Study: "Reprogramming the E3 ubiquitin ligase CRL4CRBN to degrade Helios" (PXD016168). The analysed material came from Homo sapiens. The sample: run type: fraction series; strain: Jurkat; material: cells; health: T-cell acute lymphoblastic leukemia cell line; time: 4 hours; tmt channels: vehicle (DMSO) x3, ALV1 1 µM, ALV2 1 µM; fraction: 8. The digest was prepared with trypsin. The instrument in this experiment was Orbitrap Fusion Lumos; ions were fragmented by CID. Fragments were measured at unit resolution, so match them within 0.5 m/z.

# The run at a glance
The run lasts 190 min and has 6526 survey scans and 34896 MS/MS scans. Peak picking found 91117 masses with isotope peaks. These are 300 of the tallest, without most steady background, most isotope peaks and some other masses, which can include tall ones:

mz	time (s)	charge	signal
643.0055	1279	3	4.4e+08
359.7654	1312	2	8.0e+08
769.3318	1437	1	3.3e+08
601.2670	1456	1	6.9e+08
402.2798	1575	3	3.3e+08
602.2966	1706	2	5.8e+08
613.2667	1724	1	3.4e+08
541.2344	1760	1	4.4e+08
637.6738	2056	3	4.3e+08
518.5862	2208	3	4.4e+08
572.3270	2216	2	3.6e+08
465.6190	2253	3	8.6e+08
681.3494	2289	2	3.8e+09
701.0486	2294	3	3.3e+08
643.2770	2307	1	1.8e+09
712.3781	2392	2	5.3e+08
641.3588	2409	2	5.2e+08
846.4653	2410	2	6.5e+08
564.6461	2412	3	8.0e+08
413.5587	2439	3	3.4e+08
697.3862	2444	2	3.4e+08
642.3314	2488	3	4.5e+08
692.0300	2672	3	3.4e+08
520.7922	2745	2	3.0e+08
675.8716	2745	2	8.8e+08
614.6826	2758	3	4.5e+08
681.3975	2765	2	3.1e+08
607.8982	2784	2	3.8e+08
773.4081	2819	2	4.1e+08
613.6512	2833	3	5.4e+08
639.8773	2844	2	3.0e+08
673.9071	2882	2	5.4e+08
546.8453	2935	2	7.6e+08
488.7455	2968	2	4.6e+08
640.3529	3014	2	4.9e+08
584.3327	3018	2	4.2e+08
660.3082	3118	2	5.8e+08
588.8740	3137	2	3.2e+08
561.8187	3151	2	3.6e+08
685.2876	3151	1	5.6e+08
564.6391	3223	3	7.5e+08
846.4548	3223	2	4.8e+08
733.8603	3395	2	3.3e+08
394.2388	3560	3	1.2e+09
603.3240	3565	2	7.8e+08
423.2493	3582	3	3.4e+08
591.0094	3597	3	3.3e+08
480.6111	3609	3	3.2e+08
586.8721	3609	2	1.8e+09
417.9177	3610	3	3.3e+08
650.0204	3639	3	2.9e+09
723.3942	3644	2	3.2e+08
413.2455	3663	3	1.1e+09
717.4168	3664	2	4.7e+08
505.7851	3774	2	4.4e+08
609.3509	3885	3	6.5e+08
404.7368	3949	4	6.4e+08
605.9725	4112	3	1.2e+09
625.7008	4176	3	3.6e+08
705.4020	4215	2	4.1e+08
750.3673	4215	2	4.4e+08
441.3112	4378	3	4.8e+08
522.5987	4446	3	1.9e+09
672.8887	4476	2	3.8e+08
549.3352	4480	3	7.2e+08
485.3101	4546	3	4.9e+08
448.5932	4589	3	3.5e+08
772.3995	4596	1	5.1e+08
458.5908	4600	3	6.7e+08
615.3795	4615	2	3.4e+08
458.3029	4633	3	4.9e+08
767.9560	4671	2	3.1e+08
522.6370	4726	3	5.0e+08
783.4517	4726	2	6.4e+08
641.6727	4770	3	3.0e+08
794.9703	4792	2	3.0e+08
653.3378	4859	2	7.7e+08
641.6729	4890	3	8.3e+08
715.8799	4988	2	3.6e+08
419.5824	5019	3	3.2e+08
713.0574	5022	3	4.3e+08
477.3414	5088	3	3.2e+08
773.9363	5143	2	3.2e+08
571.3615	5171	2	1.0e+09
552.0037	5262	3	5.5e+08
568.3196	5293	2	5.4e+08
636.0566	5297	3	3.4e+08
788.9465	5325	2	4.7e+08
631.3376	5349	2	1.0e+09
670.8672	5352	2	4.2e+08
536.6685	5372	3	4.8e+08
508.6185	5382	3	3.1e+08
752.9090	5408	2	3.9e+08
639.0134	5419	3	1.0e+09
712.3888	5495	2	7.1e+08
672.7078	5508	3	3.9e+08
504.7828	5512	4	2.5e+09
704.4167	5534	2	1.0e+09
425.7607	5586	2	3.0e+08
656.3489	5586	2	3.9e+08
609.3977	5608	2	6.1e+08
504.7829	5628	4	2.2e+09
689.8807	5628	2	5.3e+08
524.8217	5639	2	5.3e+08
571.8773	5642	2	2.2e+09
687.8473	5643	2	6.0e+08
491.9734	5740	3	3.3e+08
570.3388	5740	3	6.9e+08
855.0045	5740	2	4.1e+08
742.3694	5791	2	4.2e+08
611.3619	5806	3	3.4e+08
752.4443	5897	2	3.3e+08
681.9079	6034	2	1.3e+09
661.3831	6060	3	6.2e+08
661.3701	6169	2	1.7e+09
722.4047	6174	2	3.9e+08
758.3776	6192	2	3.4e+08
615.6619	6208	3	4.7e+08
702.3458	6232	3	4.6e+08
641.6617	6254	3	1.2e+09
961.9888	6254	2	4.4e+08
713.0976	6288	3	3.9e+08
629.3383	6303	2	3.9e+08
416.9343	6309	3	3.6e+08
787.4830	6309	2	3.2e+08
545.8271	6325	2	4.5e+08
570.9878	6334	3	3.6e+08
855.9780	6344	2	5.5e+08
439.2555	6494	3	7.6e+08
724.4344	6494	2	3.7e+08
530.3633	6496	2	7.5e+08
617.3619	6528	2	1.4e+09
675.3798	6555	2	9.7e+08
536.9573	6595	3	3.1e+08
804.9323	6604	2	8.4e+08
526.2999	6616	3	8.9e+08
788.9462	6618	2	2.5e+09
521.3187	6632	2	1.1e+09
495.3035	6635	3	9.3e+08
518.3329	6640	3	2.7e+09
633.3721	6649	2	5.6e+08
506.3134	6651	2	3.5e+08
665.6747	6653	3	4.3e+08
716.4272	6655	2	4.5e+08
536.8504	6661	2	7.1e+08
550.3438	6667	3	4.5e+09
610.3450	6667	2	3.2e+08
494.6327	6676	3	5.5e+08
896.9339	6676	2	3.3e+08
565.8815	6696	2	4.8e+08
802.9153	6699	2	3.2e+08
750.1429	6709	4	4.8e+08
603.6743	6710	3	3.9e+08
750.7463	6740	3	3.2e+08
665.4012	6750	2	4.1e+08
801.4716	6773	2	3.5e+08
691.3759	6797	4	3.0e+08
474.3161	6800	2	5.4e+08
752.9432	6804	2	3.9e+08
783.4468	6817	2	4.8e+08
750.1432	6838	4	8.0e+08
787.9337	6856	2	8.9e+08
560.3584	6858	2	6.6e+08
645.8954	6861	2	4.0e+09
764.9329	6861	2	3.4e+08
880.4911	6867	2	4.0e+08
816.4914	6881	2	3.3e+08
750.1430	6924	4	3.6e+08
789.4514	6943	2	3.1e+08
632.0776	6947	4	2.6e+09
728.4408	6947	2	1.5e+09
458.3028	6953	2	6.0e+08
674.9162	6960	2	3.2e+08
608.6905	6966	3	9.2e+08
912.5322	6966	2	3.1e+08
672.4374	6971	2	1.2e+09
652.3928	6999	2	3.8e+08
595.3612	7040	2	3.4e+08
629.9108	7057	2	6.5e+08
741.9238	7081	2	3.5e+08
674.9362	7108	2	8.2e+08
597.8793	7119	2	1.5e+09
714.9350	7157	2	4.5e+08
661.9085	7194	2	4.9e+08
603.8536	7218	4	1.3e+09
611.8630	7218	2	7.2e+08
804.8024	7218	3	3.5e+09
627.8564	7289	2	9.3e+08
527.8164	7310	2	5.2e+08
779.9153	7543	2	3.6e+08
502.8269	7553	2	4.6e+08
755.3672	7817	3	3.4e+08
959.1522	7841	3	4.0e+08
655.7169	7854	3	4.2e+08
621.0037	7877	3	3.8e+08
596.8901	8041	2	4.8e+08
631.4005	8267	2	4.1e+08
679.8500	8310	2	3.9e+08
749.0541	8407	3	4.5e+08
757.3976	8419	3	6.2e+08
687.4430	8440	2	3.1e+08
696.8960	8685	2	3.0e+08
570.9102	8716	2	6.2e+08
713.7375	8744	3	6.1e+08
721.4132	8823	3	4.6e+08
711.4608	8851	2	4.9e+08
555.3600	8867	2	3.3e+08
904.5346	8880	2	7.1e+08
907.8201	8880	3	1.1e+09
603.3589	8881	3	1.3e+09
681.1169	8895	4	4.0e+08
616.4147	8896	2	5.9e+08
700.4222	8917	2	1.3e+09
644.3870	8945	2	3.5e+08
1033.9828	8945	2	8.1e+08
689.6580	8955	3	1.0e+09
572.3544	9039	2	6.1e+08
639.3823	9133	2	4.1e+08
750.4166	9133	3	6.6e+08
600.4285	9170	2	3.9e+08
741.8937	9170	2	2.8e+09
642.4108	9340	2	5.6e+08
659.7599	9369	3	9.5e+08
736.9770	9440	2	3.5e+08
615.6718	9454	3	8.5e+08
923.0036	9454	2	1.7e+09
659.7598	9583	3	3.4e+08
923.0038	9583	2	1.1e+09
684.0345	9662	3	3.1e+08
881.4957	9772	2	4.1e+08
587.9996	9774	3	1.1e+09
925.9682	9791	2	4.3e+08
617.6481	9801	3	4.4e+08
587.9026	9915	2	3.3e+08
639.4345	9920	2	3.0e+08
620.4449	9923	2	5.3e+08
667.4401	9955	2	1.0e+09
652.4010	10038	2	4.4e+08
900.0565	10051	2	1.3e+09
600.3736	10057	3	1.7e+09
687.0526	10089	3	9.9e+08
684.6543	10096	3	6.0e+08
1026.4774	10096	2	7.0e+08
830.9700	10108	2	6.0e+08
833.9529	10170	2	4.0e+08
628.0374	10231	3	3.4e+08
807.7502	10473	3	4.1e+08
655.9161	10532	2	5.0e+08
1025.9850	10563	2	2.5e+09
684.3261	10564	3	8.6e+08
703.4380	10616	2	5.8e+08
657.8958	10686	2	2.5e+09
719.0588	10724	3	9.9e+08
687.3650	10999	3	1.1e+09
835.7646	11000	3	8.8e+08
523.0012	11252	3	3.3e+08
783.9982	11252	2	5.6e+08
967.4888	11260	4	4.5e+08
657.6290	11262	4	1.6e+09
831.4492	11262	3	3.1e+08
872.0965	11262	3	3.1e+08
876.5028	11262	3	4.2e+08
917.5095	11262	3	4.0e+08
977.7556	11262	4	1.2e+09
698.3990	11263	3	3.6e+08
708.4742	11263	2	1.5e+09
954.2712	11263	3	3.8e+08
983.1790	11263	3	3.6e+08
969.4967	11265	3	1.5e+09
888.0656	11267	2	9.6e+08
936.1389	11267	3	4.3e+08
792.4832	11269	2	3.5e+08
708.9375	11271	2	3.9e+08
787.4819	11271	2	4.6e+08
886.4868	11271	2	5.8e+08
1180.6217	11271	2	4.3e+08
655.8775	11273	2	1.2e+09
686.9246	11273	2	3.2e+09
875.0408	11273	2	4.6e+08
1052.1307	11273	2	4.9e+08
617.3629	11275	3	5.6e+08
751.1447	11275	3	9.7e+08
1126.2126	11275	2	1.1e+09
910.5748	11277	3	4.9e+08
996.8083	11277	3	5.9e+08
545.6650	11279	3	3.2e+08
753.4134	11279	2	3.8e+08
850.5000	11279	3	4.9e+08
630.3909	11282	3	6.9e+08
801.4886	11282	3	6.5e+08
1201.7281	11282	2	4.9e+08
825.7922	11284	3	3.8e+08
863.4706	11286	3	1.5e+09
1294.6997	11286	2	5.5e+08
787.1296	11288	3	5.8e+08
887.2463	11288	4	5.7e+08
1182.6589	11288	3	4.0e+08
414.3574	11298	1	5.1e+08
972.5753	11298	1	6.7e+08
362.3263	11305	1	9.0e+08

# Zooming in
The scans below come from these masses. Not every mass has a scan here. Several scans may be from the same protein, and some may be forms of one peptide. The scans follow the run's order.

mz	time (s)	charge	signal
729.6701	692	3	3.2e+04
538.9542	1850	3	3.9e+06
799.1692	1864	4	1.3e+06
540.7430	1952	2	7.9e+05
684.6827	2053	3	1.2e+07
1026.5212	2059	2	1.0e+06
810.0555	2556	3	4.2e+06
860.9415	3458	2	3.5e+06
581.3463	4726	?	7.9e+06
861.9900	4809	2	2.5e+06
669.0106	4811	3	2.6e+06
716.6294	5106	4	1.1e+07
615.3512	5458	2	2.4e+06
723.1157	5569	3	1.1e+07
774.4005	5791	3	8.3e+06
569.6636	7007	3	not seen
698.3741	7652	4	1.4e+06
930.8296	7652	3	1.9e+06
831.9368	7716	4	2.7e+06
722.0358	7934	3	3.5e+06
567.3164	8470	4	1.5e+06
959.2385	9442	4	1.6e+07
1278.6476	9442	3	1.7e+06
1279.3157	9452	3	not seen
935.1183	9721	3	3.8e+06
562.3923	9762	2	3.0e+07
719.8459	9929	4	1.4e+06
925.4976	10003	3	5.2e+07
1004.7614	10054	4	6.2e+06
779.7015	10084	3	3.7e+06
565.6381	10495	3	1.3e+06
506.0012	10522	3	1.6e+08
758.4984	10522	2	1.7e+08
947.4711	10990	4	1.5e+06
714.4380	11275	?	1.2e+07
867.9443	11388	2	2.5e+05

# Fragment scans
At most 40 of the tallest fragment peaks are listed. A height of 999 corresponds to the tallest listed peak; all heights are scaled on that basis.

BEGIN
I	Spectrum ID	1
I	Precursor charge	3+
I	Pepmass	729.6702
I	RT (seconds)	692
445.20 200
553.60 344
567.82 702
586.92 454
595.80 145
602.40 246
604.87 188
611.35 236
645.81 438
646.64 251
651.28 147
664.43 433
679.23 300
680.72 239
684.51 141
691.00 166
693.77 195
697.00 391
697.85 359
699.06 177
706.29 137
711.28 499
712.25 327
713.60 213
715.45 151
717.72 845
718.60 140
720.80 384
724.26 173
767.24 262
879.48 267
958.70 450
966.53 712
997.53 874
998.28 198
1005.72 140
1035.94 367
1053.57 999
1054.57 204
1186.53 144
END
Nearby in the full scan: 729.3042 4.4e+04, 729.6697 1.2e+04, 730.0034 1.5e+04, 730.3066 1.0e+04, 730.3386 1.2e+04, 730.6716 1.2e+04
Annotation: 567.82 b9++, 595.80 y11++, 602.40 b10-H2O++, 611.35 b10++, 645.81 b11-H2O++, 715.45 y7-NH3, 879.48 y8, 958.70 b17++, 966.53 y9, 997.53 b8, 1053.57 y10, 1054.57 y10 isotope
Peptide: [+229.1629]-TSSSSC[+57.0215]SAHSSFSSTGQPR [probable]

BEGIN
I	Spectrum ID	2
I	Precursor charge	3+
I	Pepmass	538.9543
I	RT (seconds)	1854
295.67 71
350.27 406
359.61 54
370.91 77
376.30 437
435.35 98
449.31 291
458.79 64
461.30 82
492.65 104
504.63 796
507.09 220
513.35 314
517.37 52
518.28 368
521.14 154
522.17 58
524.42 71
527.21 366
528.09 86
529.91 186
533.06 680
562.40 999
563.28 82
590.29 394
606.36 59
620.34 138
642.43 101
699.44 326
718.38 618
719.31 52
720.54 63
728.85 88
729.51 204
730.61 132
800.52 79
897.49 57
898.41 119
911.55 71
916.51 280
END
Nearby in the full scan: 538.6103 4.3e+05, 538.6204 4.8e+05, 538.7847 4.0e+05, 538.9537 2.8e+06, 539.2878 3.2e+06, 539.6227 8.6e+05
Annotation: 295.67 b3++, 350.27 y3++, 359.61 b4++, 376.30 y1, 449.31 y5++, 458.79 b6++, 461.30 b2, 513.35 y6++, 518.28 b7-H2O++, 527.21 b7++, 533.06 prec-H2O+++, 562.40 y2, 563.28 y2 isotope, 590.29 b3, 620.34 b8++, 699.44 y3, 718.38 b4, 719.31 b4 isotope, 800.52 y4, 897.49 y5, 898.41 b6-H2O, 916.51 b6
Peptide: [+229.1629]-AC[+57.0215]EQPTHWK[+229.1629] [confident]

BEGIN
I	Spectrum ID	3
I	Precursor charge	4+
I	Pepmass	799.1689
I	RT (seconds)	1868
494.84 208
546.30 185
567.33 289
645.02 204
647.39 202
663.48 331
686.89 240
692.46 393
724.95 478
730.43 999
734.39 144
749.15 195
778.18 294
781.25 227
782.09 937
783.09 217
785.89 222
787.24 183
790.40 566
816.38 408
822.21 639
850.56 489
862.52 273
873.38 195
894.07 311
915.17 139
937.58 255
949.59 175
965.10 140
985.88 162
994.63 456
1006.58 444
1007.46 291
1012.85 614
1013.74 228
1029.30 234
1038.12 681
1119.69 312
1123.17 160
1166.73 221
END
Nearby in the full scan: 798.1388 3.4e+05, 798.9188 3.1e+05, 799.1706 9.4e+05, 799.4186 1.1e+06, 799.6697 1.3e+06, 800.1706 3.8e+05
Annotation: 546.30 b4 or y3, 645.02 y8++, 647.39 b5, 663.48 y14+++, 692.46 y15+++, 724.95 y9++, 730.43 y5, 734.39 b6, 782.09 y10++, 816.38 b15++, 822.21 b20+++, 862.52 b7, 873.38 b16++, 894.07 y12++, 937.58 y13++, 949.59 b8, 994.63 y14++, 1006.58 b9, 1007.46 b9 isotope, 1029.30 y15-H2O++, 1038.12 y15++, 1119.69 b10, 1123.17 y17++, 1166.73 y18++
Peptide: [+229.1629]-AASSTSQSGLSNSSHNC[+57.0215]SNK[+229.1629]PSIGK[+229.1629] [confident]

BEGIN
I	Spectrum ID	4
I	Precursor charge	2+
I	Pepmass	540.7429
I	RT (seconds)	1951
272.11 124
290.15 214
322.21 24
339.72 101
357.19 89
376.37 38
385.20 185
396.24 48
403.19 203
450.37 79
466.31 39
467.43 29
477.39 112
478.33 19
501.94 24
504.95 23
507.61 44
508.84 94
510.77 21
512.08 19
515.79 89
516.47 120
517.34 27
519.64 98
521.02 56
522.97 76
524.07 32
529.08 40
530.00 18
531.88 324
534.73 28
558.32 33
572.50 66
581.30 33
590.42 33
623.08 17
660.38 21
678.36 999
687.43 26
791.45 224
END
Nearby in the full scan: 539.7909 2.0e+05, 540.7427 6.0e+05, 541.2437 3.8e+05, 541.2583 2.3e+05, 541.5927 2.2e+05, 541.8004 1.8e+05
Annotation: -
Peptide: unidentified

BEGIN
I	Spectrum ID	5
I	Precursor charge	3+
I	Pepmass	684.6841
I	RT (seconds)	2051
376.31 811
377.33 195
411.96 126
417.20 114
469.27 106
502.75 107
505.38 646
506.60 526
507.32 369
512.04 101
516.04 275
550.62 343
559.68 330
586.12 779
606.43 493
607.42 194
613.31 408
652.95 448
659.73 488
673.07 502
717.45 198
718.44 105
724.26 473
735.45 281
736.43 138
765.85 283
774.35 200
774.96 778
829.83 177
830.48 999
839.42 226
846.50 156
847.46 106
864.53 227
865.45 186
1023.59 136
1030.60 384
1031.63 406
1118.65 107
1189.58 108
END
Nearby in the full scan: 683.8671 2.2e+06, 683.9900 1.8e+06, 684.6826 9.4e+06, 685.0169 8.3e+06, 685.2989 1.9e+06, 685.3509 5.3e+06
Annotation: 376.31 y1, 377.33 y1 isotope, 469.27 b3, 505.38 y2, 512.04 y7++, 516.04 b9++, 550.62 b10-H2O++, 559.68 b10++, 586.12 b11-H2O++, 606.43 y3, 607.42 y3 isotope, 613.31 b5, 659.73 b12++, 717.45 y4-H2O, 724.26 b13++, 735.45 y4, 736.43 y4 isotope, 774.35 b14++, 829.83 b15-H2O++, 846.50 y5-H2O, 864.53 y5, 1030.60 b9
Peptide: [+229.1629]-PAASGAC[+57.0215]SVSAEETEK[+229.1629] [confident]

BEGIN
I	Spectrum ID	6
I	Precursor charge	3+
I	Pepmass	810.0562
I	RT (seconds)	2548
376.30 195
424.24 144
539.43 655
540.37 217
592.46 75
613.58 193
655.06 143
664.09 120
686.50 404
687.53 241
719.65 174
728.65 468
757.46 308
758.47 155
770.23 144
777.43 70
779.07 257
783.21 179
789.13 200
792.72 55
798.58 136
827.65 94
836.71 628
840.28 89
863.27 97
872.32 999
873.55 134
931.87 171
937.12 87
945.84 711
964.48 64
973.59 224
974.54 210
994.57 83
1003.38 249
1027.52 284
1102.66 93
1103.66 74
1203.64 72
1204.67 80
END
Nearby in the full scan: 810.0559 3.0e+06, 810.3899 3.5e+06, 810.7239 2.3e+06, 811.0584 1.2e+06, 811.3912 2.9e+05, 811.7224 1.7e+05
Annotation: 376.30 y1, 424.24 b2, 539.43 y2, 540.37 y2 isotope, 592.46 b4, 613.58 b10++, 655.06 b11-H2O++, 664.09 b11++, 686.50 y3, 728.65 b12++, 757.46 y4, 758.47 y4 isotope, 779.07 b13++, 836.71 b14++, 872.32 b15++ or y5, 945.84 b16++, 964.48 b8, 973.59 y6, 1003.38 y16++, 1102.66 y7, 1103.66 y7 isotope, 1203.64 y8
Peptide: [+229.1629]-GHPAGGEENM[+15.9949]TETDAFYK[+229.1629] [confident]

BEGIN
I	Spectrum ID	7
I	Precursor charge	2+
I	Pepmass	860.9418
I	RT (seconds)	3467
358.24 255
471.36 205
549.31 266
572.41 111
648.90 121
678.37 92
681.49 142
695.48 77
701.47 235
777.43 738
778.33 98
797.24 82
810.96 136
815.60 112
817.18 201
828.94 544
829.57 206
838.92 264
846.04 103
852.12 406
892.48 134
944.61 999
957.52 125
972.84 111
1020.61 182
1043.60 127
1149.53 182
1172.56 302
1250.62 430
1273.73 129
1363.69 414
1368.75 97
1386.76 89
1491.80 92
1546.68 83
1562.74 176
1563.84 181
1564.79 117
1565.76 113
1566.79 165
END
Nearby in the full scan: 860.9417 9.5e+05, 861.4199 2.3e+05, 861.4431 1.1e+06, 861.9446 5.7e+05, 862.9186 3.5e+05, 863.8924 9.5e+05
Annotation: 358.24 b1, 471.36 b2, 549.31 y4, 572.41 b3, 678.37 y5, 701.47 b4, 777.43 y6, 778.33 y6 isotope, 829.57 b5, 852.12 prec-H2O++, 892.48 y7, 944.61 b6, 1020.61 y8, 1043.60 b7, 1149.53 y9, 1172.56 b8, 1250.62 y10, 1273.73 b9, 1363.69 y11, 1368.75 b10-H2O, 1386.76 b10, 1546.68 b11
Peptide: [+229.1629]-QLTEQDVETIC[+57.0215]R [confident]

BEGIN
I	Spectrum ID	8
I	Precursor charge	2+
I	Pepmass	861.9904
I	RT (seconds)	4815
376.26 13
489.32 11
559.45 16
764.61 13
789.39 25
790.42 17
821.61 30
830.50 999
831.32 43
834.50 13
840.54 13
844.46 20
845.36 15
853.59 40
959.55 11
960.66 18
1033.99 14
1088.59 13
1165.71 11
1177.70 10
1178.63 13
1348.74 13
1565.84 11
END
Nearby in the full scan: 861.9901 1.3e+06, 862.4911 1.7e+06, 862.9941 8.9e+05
Annotation: 376.26 y1, 489.32 y2, 789.39 b5, 790.42 b5 isotope, 959.55 b7
Peptide: [+229.1629]-TVETEAVQM[+15.9949]LK[+229.1629] [probable]

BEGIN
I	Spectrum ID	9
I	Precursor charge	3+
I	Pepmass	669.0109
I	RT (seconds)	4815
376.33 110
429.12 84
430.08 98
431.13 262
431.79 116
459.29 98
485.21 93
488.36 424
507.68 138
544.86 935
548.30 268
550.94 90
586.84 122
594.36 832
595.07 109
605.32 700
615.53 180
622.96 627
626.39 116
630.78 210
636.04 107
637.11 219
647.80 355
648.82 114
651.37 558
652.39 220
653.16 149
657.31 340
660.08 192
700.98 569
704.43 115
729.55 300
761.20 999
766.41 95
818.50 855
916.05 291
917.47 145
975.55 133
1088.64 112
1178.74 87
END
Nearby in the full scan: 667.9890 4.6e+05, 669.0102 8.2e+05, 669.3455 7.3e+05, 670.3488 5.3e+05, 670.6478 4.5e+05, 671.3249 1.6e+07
Annotation: 431.79 b6++, 459.29 y9++, 488.36 b7++, 544.86 b8++, 548.30 y4, 594.36 b9++, 605.32 y5, 622.96 b10++, 651.37 b11++, 700.98 b12++, 704.43 y6, 729.55 b13++, 818.50 y8, 916.05 b16++, 917.47 y9, 975.55 b7, 1088.64 b8
Peptide: [+229.1629]-C[+57.0215]GSQEALIVGGVGC[+57.0215]NVR [probable]

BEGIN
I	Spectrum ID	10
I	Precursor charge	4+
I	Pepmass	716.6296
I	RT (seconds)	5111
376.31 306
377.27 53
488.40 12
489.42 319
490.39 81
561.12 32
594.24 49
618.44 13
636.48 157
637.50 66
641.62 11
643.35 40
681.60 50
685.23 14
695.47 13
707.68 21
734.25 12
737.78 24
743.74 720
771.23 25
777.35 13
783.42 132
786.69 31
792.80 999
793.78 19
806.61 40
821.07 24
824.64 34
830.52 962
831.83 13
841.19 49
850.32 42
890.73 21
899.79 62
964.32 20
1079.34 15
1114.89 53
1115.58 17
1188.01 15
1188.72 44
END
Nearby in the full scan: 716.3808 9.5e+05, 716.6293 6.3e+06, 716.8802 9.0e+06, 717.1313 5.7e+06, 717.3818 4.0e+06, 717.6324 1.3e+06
Annotation: 376.31 y1, 377.27 y1 isotope, 489.42 y2, 490.39 y2 isotope, 636.48 y3, 637.50 y3 isotope, 743.74 b17+++, 771.23 b10++, 792.80 b18+++, 806.61 b11++, 830.52 b19+++, 841.19 b12-H2O++, 850.32 b12++, 890.73 b13-H2O++, 899.79 b13++, 964.32 b14++, 1114.89 b17++
Peptide: [+229.1629]-K[+229.1629]HEADELSGDASVEDDAFIK[+229.1629] [confident]

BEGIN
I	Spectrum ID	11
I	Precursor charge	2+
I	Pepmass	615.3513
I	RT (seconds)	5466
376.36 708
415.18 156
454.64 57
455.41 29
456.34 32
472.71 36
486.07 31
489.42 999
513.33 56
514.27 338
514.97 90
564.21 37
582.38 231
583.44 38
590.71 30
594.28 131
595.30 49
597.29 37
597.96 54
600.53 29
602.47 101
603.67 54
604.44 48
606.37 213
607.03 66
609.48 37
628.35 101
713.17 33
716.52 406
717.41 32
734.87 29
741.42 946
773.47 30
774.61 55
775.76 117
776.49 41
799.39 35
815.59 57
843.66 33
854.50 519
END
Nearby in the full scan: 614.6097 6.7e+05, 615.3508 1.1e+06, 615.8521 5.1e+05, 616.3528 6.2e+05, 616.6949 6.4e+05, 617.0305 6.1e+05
Annotation: -
Peptide: unassigned

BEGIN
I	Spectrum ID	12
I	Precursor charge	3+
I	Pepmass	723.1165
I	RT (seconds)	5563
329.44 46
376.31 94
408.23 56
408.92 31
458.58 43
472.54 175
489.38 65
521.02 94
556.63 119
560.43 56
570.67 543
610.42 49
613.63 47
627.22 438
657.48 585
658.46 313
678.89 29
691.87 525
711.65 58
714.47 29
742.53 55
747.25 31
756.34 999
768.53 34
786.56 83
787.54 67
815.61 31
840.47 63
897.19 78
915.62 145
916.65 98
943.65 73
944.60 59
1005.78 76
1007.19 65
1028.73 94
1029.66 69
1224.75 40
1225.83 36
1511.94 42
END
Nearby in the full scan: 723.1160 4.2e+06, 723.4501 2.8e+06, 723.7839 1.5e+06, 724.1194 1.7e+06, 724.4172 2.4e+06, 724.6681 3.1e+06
Annotation: 329.44 y4++, 376.31 y1, 408.23 b3++, 458.58 y6++, 472.54 b4++, 489.38 y2, 521.02 b5++, 560.43 y3, 570.67 b6++, 627.22 b7++, 657.48 y4, 658.46 y4 isotope, 691.87 b8++, 756.34 b9++, 768.53 y5-H2O, 786.56 y5, 815.61 b3, 915.62 y6, 916.65 y6 isotope, 943.65 b4, 1028.73 y7, 1029.66 y7 isotope, 1224.75 y9, 1225.83 y9 isotope
Peptide: [+229.1629]-K[+229.1629]VEQPVIEEPALK[+229.1629] [confident]

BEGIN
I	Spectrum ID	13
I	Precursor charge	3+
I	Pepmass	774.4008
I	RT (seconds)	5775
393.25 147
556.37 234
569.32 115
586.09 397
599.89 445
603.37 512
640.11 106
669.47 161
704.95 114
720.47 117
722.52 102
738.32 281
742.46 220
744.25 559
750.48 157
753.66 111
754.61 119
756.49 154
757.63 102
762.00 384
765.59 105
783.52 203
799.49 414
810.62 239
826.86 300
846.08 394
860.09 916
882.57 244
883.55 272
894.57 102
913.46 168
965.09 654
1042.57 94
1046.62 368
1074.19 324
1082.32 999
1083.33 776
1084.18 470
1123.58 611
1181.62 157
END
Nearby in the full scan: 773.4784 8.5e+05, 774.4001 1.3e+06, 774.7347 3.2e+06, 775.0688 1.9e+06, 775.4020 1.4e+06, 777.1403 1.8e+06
Annotation: 393.25 b1, 556.37 b2, 599.89 b7++, 603.37 y5, 669.47 b3, 704.95 b9++, 720.47 y12++, 762.00 b10++, 783.52 b4, 799.49 y7, 810.62 b11++, 826.86 y14++, 860.09 b12++, 882.57 b5, 883.55 y15++, 913.46 y8, 965.09 y16++, 1042.57 b6, 1074.19 b16++, 1123.58 y10, 1181.62 b7-NH3
Peptide: [+229.1629]-YYINVC[+57.0215]RPLNPVPGC[+57.0215]NR [confident]

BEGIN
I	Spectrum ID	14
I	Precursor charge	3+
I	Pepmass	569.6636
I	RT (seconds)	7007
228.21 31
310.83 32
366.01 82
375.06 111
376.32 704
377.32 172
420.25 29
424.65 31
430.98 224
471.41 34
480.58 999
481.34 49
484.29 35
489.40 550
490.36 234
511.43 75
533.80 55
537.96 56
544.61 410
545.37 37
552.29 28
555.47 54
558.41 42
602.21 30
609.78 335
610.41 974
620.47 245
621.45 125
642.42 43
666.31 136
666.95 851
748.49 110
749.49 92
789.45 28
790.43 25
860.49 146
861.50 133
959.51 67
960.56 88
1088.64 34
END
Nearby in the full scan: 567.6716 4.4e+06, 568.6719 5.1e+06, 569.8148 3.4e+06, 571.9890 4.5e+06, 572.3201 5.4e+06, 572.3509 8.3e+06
Against scan 8, this peptide measures about 16.00 Da lighter. The peaks in common include scan 8's b5, b7, y1 and y2.
Annotation: 310.83 y3++, 375.06 y4++, 376.32 y1, 377.32 y1 isotope, 430.98 b6++, 480.58 b7++, 489.40 y2, 490.36 y2 isotope, 544.61 b8++, 609.78 b9++, 620.47 y3, 621.45 y3 isotope, 642.42 b4-H2O, 666.31 b10++, 748.49 y4, 789.45 b5, 860.49 b6, 959.51 b7
Peptide: [+229.1629]-TVETEAVQMLK[+229.1629] [confident]

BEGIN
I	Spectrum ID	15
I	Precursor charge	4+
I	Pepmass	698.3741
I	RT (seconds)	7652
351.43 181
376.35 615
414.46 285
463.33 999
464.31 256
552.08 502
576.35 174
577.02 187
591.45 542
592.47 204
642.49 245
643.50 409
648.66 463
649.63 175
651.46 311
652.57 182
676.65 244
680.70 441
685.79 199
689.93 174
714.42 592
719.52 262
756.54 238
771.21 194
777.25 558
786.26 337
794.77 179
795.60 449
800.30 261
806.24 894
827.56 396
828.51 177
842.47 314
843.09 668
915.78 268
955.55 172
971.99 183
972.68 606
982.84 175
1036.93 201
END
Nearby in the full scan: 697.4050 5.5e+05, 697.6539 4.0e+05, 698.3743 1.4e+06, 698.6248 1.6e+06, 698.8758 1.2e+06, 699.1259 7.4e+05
Annotation: 376.35 y1, 414.46 b6++, 463.33 y2, 464.31 y2 isotope, 591.45 y3, 592.47 y3 isotope, 643.50 b4, 680.70 b10++, 719.52 y4, 756.54 b5, 827.56 b6, 828.51 b6 isotope, 842.47 b13-H2O++, 915.78 b14++, 955.55 b7, 971.99 b15++, 982.84 y14++, 1036.93 b16++
Peptide: [+229.1629]-DALNLAQM[+15.9949]QEQTLQLEQQSK[+229.1629] [probable]

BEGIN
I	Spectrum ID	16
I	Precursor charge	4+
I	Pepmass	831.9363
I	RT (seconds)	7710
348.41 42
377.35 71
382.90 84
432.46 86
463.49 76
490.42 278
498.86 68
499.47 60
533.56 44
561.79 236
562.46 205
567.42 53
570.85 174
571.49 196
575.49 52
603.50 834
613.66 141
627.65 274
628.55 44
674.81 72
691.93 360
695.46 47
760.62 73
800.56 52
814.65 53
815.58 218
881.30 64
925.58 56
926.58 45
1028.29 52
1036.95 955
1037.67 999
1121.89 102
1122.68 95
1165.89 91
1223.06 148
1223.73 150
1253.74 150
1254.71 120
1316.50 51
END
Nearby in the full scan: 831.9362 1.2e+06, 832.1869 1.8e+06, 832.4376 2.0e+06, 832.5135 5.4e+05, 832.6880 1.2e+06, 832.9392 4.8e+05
Annotation: 348.41 b4++, 382.90 b5-H2O++, 432.46 b6-H2O++, 463.49 y8++, 498.86 b7++, 561.79 y10++ or b9-H2O++, 567.42 b3, 570.85 b9++, 627.65 b10++, 695.46 b4, 815.58 y23+++, 925.58 y8, 1036.95 y19++, 1037.67 b18++, 1121.89 y21++, 1223.06 y23++, 1253.74 b10, 1254.71 b10 isotope
Peptide: [+229.1629]-HSLQSVDSGIPTLEIGNPEPVPC[+57.0215]SAVHVR [probable]

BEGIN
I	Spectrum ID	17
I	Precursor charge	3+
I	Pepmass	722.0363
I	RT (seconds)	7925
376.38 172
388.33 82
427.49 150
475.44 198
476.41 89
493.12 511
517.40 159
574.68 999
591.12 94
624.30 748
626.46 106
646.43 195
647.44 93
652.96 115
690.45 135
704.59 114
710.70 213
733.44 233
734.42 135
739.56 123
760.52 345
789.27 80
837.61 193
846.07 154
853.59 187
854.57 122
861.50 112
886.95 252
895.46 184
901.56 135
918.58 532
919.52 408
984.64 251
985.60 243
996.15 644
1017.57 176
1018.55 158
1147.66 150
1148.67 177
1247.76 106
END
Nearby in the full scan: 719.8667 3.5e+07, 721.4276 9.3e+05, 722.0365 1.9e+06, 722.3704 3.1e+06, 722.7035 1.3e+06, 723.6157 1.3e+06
Annotation: 388.33 y3, 427.49 b6++, 493.12 b7++, 517.40 y4, 574.68 b8++, 591.12 y10++, 624.30 b9++, 626.46 b4, 646.43 y5, 647.44 y5 isotope, 704.59 y12-H2O++, 733.44 y6, 734.42 y6 isotope, 739.56 b5, 853.59 b6, 854.57 b6 isotope, 861.50 y7, 918.58 y8, 984.64 b7, 1017.57 y9, 1147.66 b8
Peptide: [+229.1629]-GPELINMYVGQSEENVR [confident]

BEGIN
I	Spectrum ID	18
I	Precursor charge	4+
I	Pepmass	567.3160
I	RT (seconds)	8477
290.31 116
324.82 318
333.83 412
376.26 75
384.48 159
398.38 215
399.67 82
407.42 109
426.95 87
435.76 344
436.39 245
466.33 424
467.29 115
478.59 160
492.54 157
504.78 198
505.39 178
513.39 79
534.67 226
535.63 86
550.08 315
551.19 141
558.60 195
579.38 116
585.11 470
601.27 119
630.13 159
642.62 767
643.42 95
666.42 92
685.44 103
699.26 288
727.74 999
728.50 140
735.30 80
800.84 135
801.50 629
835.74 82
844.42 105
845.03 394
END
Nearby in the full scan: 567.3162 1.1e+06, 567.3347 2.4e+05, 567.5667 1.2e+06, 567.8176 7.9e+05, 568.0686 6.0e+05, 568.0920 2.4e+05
Annotation: 290.31 b3++, 333.83 b4++, 376.26 y1, 407.42 b5++, 435.76 b6++, 466.33 b2, 467.29 b2 isotope, 492.54 b7++, 504.78 y7++, 513.39 y2, 550.08 b8++, 579.38 b3, 585.11 y8++, 601.27 y14+++, 630.13 b9++, 642.62 y9++, 666.42 b4, 685.44 y4, 699.26 y10++, 727.74 y11++, 735.30 b11++, 800.84 y12++, 844.42 y13++
Peptide: [+229.1629]-VHLSFGLDC[+57.0215]PILGDHK[+229.1629] [confident]

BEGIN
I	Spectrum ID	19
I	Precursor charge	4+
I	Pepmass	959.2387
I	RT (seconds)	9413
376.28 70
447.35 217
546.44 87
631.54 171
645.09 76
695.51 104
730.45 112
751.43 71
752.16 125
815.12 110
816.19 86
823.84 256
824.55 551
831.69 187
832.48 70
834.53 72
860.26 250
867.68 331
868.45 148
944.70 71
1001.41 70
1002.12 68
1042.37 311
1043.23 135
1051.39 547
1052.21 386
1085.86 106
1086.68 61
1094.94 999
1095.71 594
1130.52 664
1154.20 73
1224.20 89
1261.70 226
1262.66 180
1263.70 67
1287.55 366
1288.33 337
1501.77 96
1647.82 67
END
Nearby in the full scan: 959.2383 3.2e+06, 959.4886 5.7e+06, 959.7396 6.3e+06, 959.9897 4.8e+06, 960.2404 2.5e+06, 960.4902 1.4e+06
Annotation: 376.28 y1, 447.35 y2, 546.44 y3, 631.54 y10++, 645.09 b6++, 695.51 y11++, 751.43 b8++, 823.84 y13++, 831.69 b9++, 834.53 y5, 860.26 b10++, 867.68 y14++, 944.70 y7-H2O, 1051.39 b14++, 1085.86 b15-H2O++, 1094.94 b15++, 1261.70 y10, 1262.66 y10 isotope, 1287.55 b18++, 1501.77 b8
Peptide: [+229.1629]-K[+229.1629]YDFYINVC[+57.0215]GPVSVSPC[+57.0215]QPDSGAC[+57.0215]QVAK[+229.1629] [probable]

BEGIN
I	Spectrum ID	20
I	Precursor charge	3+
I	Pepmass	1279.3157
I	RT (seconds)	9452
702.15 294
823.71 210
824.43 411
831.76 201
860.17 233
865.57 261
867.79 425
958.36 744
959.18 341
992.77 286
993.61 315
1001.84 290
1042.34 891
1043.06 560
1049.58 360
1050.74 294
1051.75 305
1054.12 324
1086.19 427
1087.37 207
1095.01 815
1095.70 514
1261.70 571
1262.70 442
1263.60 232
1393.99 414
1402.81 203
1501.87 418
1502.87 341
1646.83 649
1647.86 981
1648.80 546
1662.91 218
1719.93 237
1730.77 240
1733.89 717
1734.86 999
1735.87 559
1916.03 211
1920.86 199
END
Annotation: 831.76 b9++, 865.57 b3, 867.79 y14++, 1049.58 y8, 1050.74 y8 isotope, 1051.75 b14++, 1086.19 b15-H2O++, 1095.01 b15++, 1261.70 y10, 1262.70 y10 isotope, 1393.99 b20++, 1646.83 y13, 1662.91 b9, 1719.93 b10, 1730.77 b27++, 1733.89 y14, 1916.03 b12
Peptide: [+229.1629]-K[+229.1629]YDFYIN[+0.9840]VC[+57.0215]GPVSVSPC[+57.0215]QPDSGAC[+57.0215]QVAK[+229.1629] at M+1 [likely] / [+229.1629]-K[+229.1629]YDFYINVC[+57.0215]GPVSVSPC[+57.0215]QPDSGAC[+57.0215]QVAK[+229.1629] at M+2 [unlikely] / [+229.1629]-K[+229.1629]YDFYINVC[+57.0215]GPVSVSPC[+57.0215]Q[+0.9840]PDSGAC[+57.0215]QVAK[+229.1629] at M+1 [unlikely]

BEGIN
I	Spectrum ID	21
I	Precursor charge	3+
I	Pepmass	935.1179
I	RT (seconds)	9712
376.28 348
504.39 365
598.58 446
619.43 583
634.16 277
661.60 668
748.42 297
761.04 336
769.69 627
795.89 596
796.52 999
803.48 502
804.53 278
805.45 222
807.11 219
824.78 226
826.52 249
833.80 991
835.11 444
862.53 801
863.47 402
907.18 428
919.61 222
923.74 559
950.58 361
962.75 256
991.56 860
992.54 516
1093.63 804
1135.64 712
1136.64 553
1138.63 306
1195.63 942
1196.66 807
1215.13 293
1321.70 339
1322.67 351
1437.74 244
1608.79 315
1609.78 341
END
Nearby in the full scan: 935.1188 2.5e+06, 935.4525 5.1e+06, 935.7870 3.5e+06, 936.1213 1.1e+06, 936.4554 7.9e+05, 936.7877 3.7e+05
Annotation: 376.28 y1, 504.39 y2, 598.58 y8++, 619.43 y3, 634.16 y9++, 748.42 y4, 769.69 b11++, 795.89 b12-H2O++, 803.48 b5, 804.53 b5 isotope, 824.78 b13-H2O++, 833.80 b13++, 835.11 y12++, 862.53 y5, 863.47 y5 isotope, 907.18 b14++, 950.58 b6, 962.75 b15-H2O++, 991.56 y6, 992.54 y6 isotope, 1135.64 b8, 1136.64 b8 isotope, 1138.63 y7, 1195.63 y8, 1196.66 y8 isotope, 1321.70 b9, 1322.67 b9 isotope, 1608.79 b12, 1609.78 b12 isotope
Peptide: [+229.1629]-WTGTQFGQWDTAGFENEDQK[+229.1629] [confident]

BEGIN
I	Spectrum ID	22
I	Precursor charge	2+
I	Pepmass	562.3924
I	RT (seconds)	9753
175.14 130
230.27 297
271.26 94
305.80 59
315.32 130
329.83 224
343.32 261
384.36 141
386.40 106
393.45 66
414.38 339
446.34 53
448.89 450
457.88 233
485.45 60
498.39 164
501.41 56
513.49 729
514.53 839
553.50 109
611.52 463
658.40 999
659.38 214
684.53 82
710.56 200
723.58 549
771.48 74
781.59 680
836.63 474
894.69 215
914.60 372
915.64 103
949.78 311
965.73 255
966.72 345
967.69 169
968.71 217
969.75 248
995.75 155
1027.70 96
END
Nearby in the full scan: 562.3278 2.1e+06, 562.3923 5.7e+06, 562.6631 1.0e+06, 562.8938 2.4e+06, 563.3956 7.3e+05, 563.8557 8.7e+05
Annotation: 175.14 y1, 271.26 y2-NH3, 315.32 a1, 343.32 b1, 384.36 y3-NH3, 414.38 a2, 485.45 a3, 513.49 b3, 514.53 y4, 553.50 prec-H2O++, 611.52 y5, 723.58 b5, 781.59 y7, 836.63 b6, 949.78 b7
Peptide: [+229.1629]-IVAPLLLR [possible] / [+229.1629]-LVAPLLLR [possible]

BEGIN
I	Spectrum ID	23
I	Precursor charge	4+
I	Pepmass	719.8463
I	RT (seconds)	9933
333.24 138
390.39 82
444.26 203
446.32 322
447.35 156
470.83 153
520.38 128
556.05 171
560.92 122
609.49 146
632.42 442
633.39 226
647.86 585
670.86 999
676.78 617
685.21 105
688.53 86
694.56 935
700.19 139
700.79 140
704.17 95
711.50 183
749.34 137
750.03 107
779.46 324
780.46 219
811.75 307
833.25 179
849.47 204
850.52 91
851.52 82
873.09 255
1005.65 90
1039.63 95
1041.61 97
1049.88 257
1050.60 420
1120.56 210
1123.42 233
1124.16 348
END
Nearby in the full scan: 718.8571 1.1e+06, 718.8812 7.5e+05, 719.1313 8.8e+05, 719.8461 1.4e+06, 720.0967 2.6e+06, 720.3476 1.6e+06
Annotation: 333.24 y3, 390.39 y6++, 446.32 y4, 632.42 y5, 633.39 y5 isotope, 676.78 b15+++, 700.19 b16+++, 749.34 b17+++, 779.46 y6, 833.25 b12++, 1049.88 b16++, 1123.42 b17++
Peptide: [+229.1629]-WLPDHLAAHC[+57.0215]YAC[+57.0215]DSAFWLASR [probable]

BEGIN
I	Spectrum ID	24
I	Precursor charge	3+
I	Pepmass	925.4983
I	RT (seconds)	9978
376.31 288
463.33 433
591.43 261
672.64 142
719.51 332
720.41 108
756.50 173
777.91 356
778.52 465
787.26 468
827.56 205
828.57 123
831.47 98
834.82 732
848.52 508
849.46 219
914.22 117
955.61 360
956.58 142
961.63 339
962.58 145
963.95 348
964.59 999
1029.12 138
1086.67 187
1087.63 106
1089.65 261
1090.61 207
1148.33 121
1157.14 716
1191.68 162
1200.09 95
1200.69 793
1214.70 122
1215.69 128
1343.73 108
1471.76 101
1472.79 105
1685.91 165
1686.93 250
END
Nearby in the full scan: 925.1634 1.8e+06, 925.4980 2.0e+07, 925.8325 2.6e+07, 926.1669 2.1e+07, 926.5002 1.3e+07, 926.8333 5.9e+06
Relative to scan 15, the neutral mass is about 15.99 Da lighter. The peaks in common include that scan's b5, b6, b7, y1, y2, y3 and y4. Shifted by that mass, divided by the ion's charge: that scan's b10++ to 672.64, b15++ to 963.95.
Annotation: 376.31 y1, 463.33 y2, 591.43 y3, 672.64 b10++, 719.51 y4, 720.41 y4 isotope, 756.50 b5, 777.91 b12-H2O++, 787.26 b12++, 827.56 b6, 828.57 b6 isotope, 831.47 y5-NH3, 834.82 b13-H2O++, 848.52 y5, 849.46 y5 isotope, 955.61 b7, 956.58 b7 isotope, 961.63 y6, 962.58 y6 isotope, 963.95 b15++, 1086.67 b8, 1087.63 b8 isotope, 1089.65 y7, 1090.61 y7 isotope, 1200.09 b19++, 1214.70 b9, 1215.69 y19++, 1343.73 b10, 1471.76 b11, 1472.79 b11 isotope, 1685.91 b13
Peptide: [+229.1629]-DALNLAQMQEQTLQLEQQSK[+229.1629] [confident]

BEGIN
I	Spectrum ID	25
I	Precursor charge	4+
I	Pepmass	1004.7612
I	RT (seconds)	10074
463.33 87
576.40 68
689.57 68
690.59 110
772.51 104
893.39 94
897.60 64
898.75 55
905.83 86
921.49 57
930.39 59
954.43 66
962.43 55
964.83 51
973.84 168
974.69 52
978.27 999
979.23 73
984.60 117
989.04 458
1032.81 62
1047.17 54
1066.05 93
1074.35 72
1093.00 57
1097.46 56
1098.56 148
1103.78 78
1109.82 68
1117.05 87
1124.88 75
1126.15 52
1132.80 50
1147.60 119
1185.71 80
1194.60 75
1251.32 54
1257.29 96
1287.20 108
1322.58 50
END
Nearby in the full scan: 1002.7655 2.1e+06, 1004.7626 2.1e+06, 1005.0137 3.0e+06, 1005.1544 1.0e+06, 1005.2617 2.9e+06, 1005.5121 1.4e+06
Annotation: -
Peptide: no peptide assigned

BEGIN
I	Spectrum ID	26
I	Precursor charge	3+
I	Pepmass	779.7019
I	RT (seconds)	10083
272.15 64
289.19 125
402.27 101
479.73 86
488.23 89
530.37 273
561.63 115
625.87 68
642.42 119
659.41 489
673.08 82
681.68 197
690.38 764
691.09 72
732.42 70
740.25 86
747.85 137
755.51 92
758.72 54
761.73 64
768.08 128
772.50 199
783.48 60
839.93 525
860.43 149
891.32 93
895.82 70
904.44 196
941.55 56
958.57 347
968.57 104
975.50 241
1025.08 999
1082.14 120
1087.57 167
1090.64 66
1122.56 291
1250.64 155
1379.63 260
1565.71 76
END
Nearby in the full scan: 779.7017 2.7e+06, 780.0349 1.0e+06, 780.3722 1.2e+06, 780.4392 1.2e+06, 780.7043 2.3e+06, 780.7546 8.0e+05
Annotation: 272.15 y2-NH3, 289.19 y2, 402.27 y3, 479.73 y7++, 488.23 b6++, 530.37 y4, 625.87 b8++, 642.42 y5-NH3, 659.41 y5, 673.08 y10-H2O++, 681.68 y10++ or b9-H2O++, 690.38 b9++, 732.42 b4, 755.51 y6-NH3, 772.50 y6, 783.48 b10++, 839.93 b11++, 860.43 b5 or y13++, 904.44 b12++, 941.55 y7-NH3, 958.57 y7, 968.57 b13++, 975.50 b6, 1025.08 b14++, 1082.14 b15++, 1087.57 y8, 1122.56 b7, 1250.64 b8, 1379.63 b9, 1565.71 b10
Peptide: [+229.1629]-C[+57.0215]NNNQDFQEWLEQLNR [confident]

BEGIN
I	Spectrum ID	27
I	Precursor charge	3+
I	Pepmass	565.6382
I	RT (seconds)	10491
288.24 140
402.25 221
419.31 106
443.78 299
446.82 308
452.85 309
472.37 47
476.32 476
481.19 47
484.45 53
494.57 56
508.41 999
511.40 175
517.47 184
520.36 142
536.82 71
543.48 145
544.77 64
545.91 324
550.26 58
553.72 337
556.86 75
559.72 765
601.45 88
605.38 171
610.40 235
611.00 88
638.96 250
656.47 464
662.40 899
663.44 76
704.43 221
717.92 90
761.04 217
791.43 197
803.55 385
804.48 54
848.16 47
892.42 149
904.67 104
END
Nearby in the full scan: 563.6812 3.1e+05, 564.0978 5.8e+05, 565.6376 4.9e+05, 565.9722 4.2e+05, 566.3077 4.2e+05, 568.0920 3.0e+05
Annotation: 288.24 y2, 402.25 y3-NH3, 419.31 y3, 443.78 b6-H2O++, 446.82 y8++, 452.85 b6++, 472.37 b2, 476.32 y4, 508.41 b7-H2O++, 511.40 y9-H2O++, 517.47 b7++, 520.36 y9++, 536.82 b8-H2O++, 543.48 b3, 545.91 b8++, 559.72 prec-H2O+++, 601.45 b9-H2O++, 605.38 y5, 610.40 b9++, 638.96 b10++, 656.47 b4, 662.40 y6, 663.44 y6 isotope, 704.43 b11++, 761.04 b12++, 791.43 y7, 803.55 b5, 804.48 b5 isotope, 892.42 y8, 904.67 b6
Peptide: [+229.1629]-ELALFTEGEGMLR [confident]

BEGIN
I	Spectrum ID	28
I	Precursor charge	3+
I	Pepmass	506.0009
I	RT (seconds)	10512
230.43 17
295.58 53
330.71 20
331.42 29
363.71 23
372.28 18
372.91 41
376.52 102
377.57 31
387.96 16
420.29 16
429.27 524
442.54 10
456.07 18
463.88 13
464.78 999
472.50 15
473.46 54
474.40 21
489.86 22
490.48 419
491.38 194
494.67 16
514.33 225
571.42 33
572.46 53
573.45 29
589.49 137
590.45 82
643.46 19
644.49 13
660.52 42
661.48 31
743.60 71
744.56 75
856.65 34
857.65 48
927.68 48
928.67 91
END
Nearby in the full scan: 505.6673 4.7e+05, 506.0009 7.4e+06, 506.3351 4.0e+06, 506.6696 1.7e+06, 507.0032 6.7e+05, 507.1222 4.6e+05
Annotation: 330.71 y4++, 376.52 y1, 377.57 y1 isotope, 429.27 b6++, 464.78 b7++, 473.46 y2-NH3, 474.40 y2-NH3 isotope, 490.48 y2, 514.33 b8++, 572.46 y3-NH3, 589.49 y3, 660.52 y4, 743.60 b5, 856.65 b6, 927.68 b7
Peptide: [+229.1629]-VLSTLLAVNK[+229.1629] [confident]

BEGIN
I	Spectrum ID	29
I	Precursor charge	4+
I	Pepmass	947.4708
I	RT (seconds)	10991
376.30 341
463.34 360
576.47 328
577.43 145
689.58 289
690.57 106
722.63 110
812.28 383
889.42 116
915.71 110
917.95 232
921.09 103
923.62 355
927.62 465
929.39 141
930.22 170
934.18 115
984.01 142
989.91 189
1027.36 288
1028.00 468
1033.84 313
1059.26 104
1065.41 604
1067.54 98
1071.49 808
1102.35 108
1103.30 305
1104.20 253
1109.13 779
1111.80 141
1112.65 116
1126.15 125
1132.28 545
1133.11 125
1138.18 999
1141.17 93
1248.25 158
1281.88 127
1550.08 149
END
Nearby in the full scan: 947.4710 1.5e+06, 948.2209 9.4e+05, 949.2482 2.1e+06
Annotation: -
Peptide: unidentified

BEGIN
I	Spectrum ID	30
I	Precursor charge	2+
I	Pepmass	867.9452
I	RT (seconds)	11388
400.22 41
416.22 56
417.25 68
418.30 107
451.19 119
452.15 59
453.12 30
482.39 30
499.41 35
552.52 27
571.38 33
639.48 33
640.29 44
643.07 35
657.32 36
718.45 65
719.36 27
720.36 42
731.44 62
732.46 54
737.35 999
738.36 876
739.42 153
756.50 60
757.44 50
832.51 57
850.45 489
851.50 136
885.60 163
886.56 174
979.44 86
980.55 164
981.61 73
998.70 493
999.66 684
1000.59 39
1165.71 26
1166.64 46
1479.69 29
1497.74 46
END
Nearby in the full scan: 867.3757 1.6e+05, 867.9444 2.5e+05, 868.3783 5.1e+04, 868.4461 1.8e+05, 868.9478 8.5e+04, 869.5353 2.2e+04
Annotation: -
Peptide: none found

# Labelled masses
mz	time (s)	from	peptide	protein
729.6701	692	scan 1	[+229.1629]-TSSSSC[+57.0215]SAHSSFSSTGQPR	ARHGEF6
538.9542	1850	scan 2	[+229.1629]-AC[+57.0215]EQPTHWK[+229.1629]	POFUT2
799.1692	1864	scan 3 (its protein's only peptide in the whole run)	[+229.1629]-AASSTSQSGLSNSSHNC[+57.0215]SNK[+229.1629]PSIGK[+229.1629]	HYCC1 (rests on one peptide)
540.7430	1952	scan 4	unassigned	-
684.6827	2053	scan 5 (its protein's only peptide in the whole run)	[+229.1629]-PAASGAC[+57.0215]SVSAEETEK[+229.1629]	ADAT2 (rests on one peptide)
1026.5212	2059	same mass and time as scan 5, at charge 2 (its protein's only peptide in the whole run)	[+229.1629]-PAASGAC[+57.0215]SVSAEETEK[+229.1629]	ADAT2 (rests on one peptide)
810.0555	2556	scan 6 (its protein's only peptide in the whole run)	[+229.1629]-GHPAGGEENM[+15.9949]TETDAFYK[+229.1629]	CASP6 (rests on one peptide)
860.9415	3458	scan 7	[+229.1629]-QLTEQDVETIC[+57.0215]R	CHD7
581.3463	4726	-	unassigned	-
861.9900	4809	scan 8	[+229.1629]-TVETEAVQM[+15.9949]LK[+229.1629]	PPP2R5D
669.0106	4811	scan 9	[+229.1629]-C[+57.0215]GSQEALIVGGVGC[+57.0215]NVR	OSGEP
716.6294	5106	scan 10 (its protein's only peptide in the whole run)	[+229.1629]-K[+229.1629]HEADELSGDASVEDDAFIK[+229.1629]	SLTM (rests on one peptide)
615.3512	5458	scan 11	unassigned	-
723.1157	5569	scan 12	[+229.1629]-K[+229.1629]VEQPVIEEPALK[+229.1629]	KNOP1
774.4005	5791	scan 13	[+229.1629]-YYINVC[+57.0215]RPLNPVPGC[+57.0215]NR	IGF2R
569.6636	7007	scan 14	[+229.1629]-TVETEAVQMLK[+229.1629]	PPP2R5D
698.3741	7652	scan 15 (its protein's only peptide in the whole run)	[+229.1629]-DALNLAQM[+15.9949]QEQTLQLEQQSK[+229.1629]	ATAD3A (or a close relative) (rests on one peptide)
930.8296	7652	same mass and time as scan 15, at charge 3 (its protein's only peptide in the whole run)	[+229.1629]-DALNLAQM[+15.9949]QEQTLQLEQQSK[+229.1629]	ATAD3A (or a close relative) (rests on one peptide)
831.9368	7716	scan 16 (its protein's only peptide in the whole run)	[+229.1629]-HSLQSVDSGIPTLEIGNPEPVPC[+57.0215]SAVHVR	TBC1D14 (rests on one peptide)
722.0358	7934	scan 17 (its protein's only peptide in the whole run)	[+229.1629]-GPELINMYVGQSEENVR	PEX6 (rests on one peptide)
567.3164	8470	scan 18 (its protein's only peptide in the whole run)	[+229.1629]-VHLSFGLDC[+57.0215]PILGDHK[+229.1629]	RPUSD4 (rests on one peptide)
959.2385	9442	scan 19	[+229.1629]-K[+229.1629]YDFYINVC[+57.0215]GPVSVSPC[+57.0215]QPDSGAC[+57.0215]QVAK[+229.1629]	IGF2R
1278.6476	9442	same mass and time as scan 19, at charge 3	[+229.1629]-K[+229.1629]YDFYINVC[+57.0215]GPVSVSPC[+57.0215]QPDSGAC[+57.0215]QVAK[+229.1629]	IGF2R
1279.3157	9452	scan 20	[+229.1629]-K[+229.1629]YDFYIN[+0.9840]VC[+57.0215]GPVSVSPC[+57.0215]QPDSGAC[+57.0215]QVAK[+229.1629] at M+1 (uncertain)	IGF2R
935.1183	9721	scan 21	[+229.1629]-WTGTQFGQWDTAGFENEDQK[+229.1629]	KNOP1
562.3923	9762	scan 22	[+229.1629]-IVAPLLLR (I or L uncertain)	POFUT2 (or a close relative)
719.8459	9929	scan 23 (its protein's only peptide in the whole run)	[+229.1629]-WLPDHLAAHC[+57.0215]YAC[+57.0215]DSAFWLASR	MTMR3 (rests on one peptide)
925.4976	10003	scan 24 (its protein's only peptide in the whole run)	[+229.1629]-DALNLAQMQEQTLQLEQQSK[+229.1629]	ATAD3A (or a close relative) (rests on one peptide)
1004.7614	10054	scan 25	unassigned	-
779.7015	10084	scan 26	[+229.1629]-C[+57.0215]NNNQDFQEWLEQLNR	ARHGEF6
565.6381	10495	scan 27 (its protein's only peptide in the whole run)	[+229.1629]-ELALFTEGEGMLR	ACOX3 (rests on one peptide)
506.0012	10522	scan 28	[+229.1629]-VLSTLLAVNK[+229.1629]	ARHGEF6
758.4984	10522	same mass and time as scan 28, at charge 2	[+229.1629]-VLSTLLAVNK[+229.1629]	ARHGEF6
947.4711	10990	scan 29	unassigned	-
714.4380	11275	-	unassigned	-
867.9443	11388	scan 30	unassigned	-

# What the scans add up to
- Scans 1, 26 and 28: 3 peptides of Rho guanine nucleotide exchange factor 6 (ARHGEF6, Q15052). These scans cover residues 99-108, 530-545 and 559-577 of its 776 residues.
- Scans 2 and 22: 2 peptides of GDP-fucose protein O-fucosyltransferase 2 (POFUT2, Q9Y2G5). These scans cover residues 201-208 and 418-426 of its 429 residues. 1 of the peptides could also come from a close relative.
- Scans 12 and 21: 2 peptides of Lysine-rich nucleolar protein 1 (KNOP1, Q1ED39). These scans cover residues 275-287 and 354-373 of its 458 residues.
- Scans 13, 19 and 20: 2 peptides of Cation-independent mannose-6-phosphate receptor (IGF2R, P11717). These scans cover residues 656-683 and 809-825 of its 2491 residues.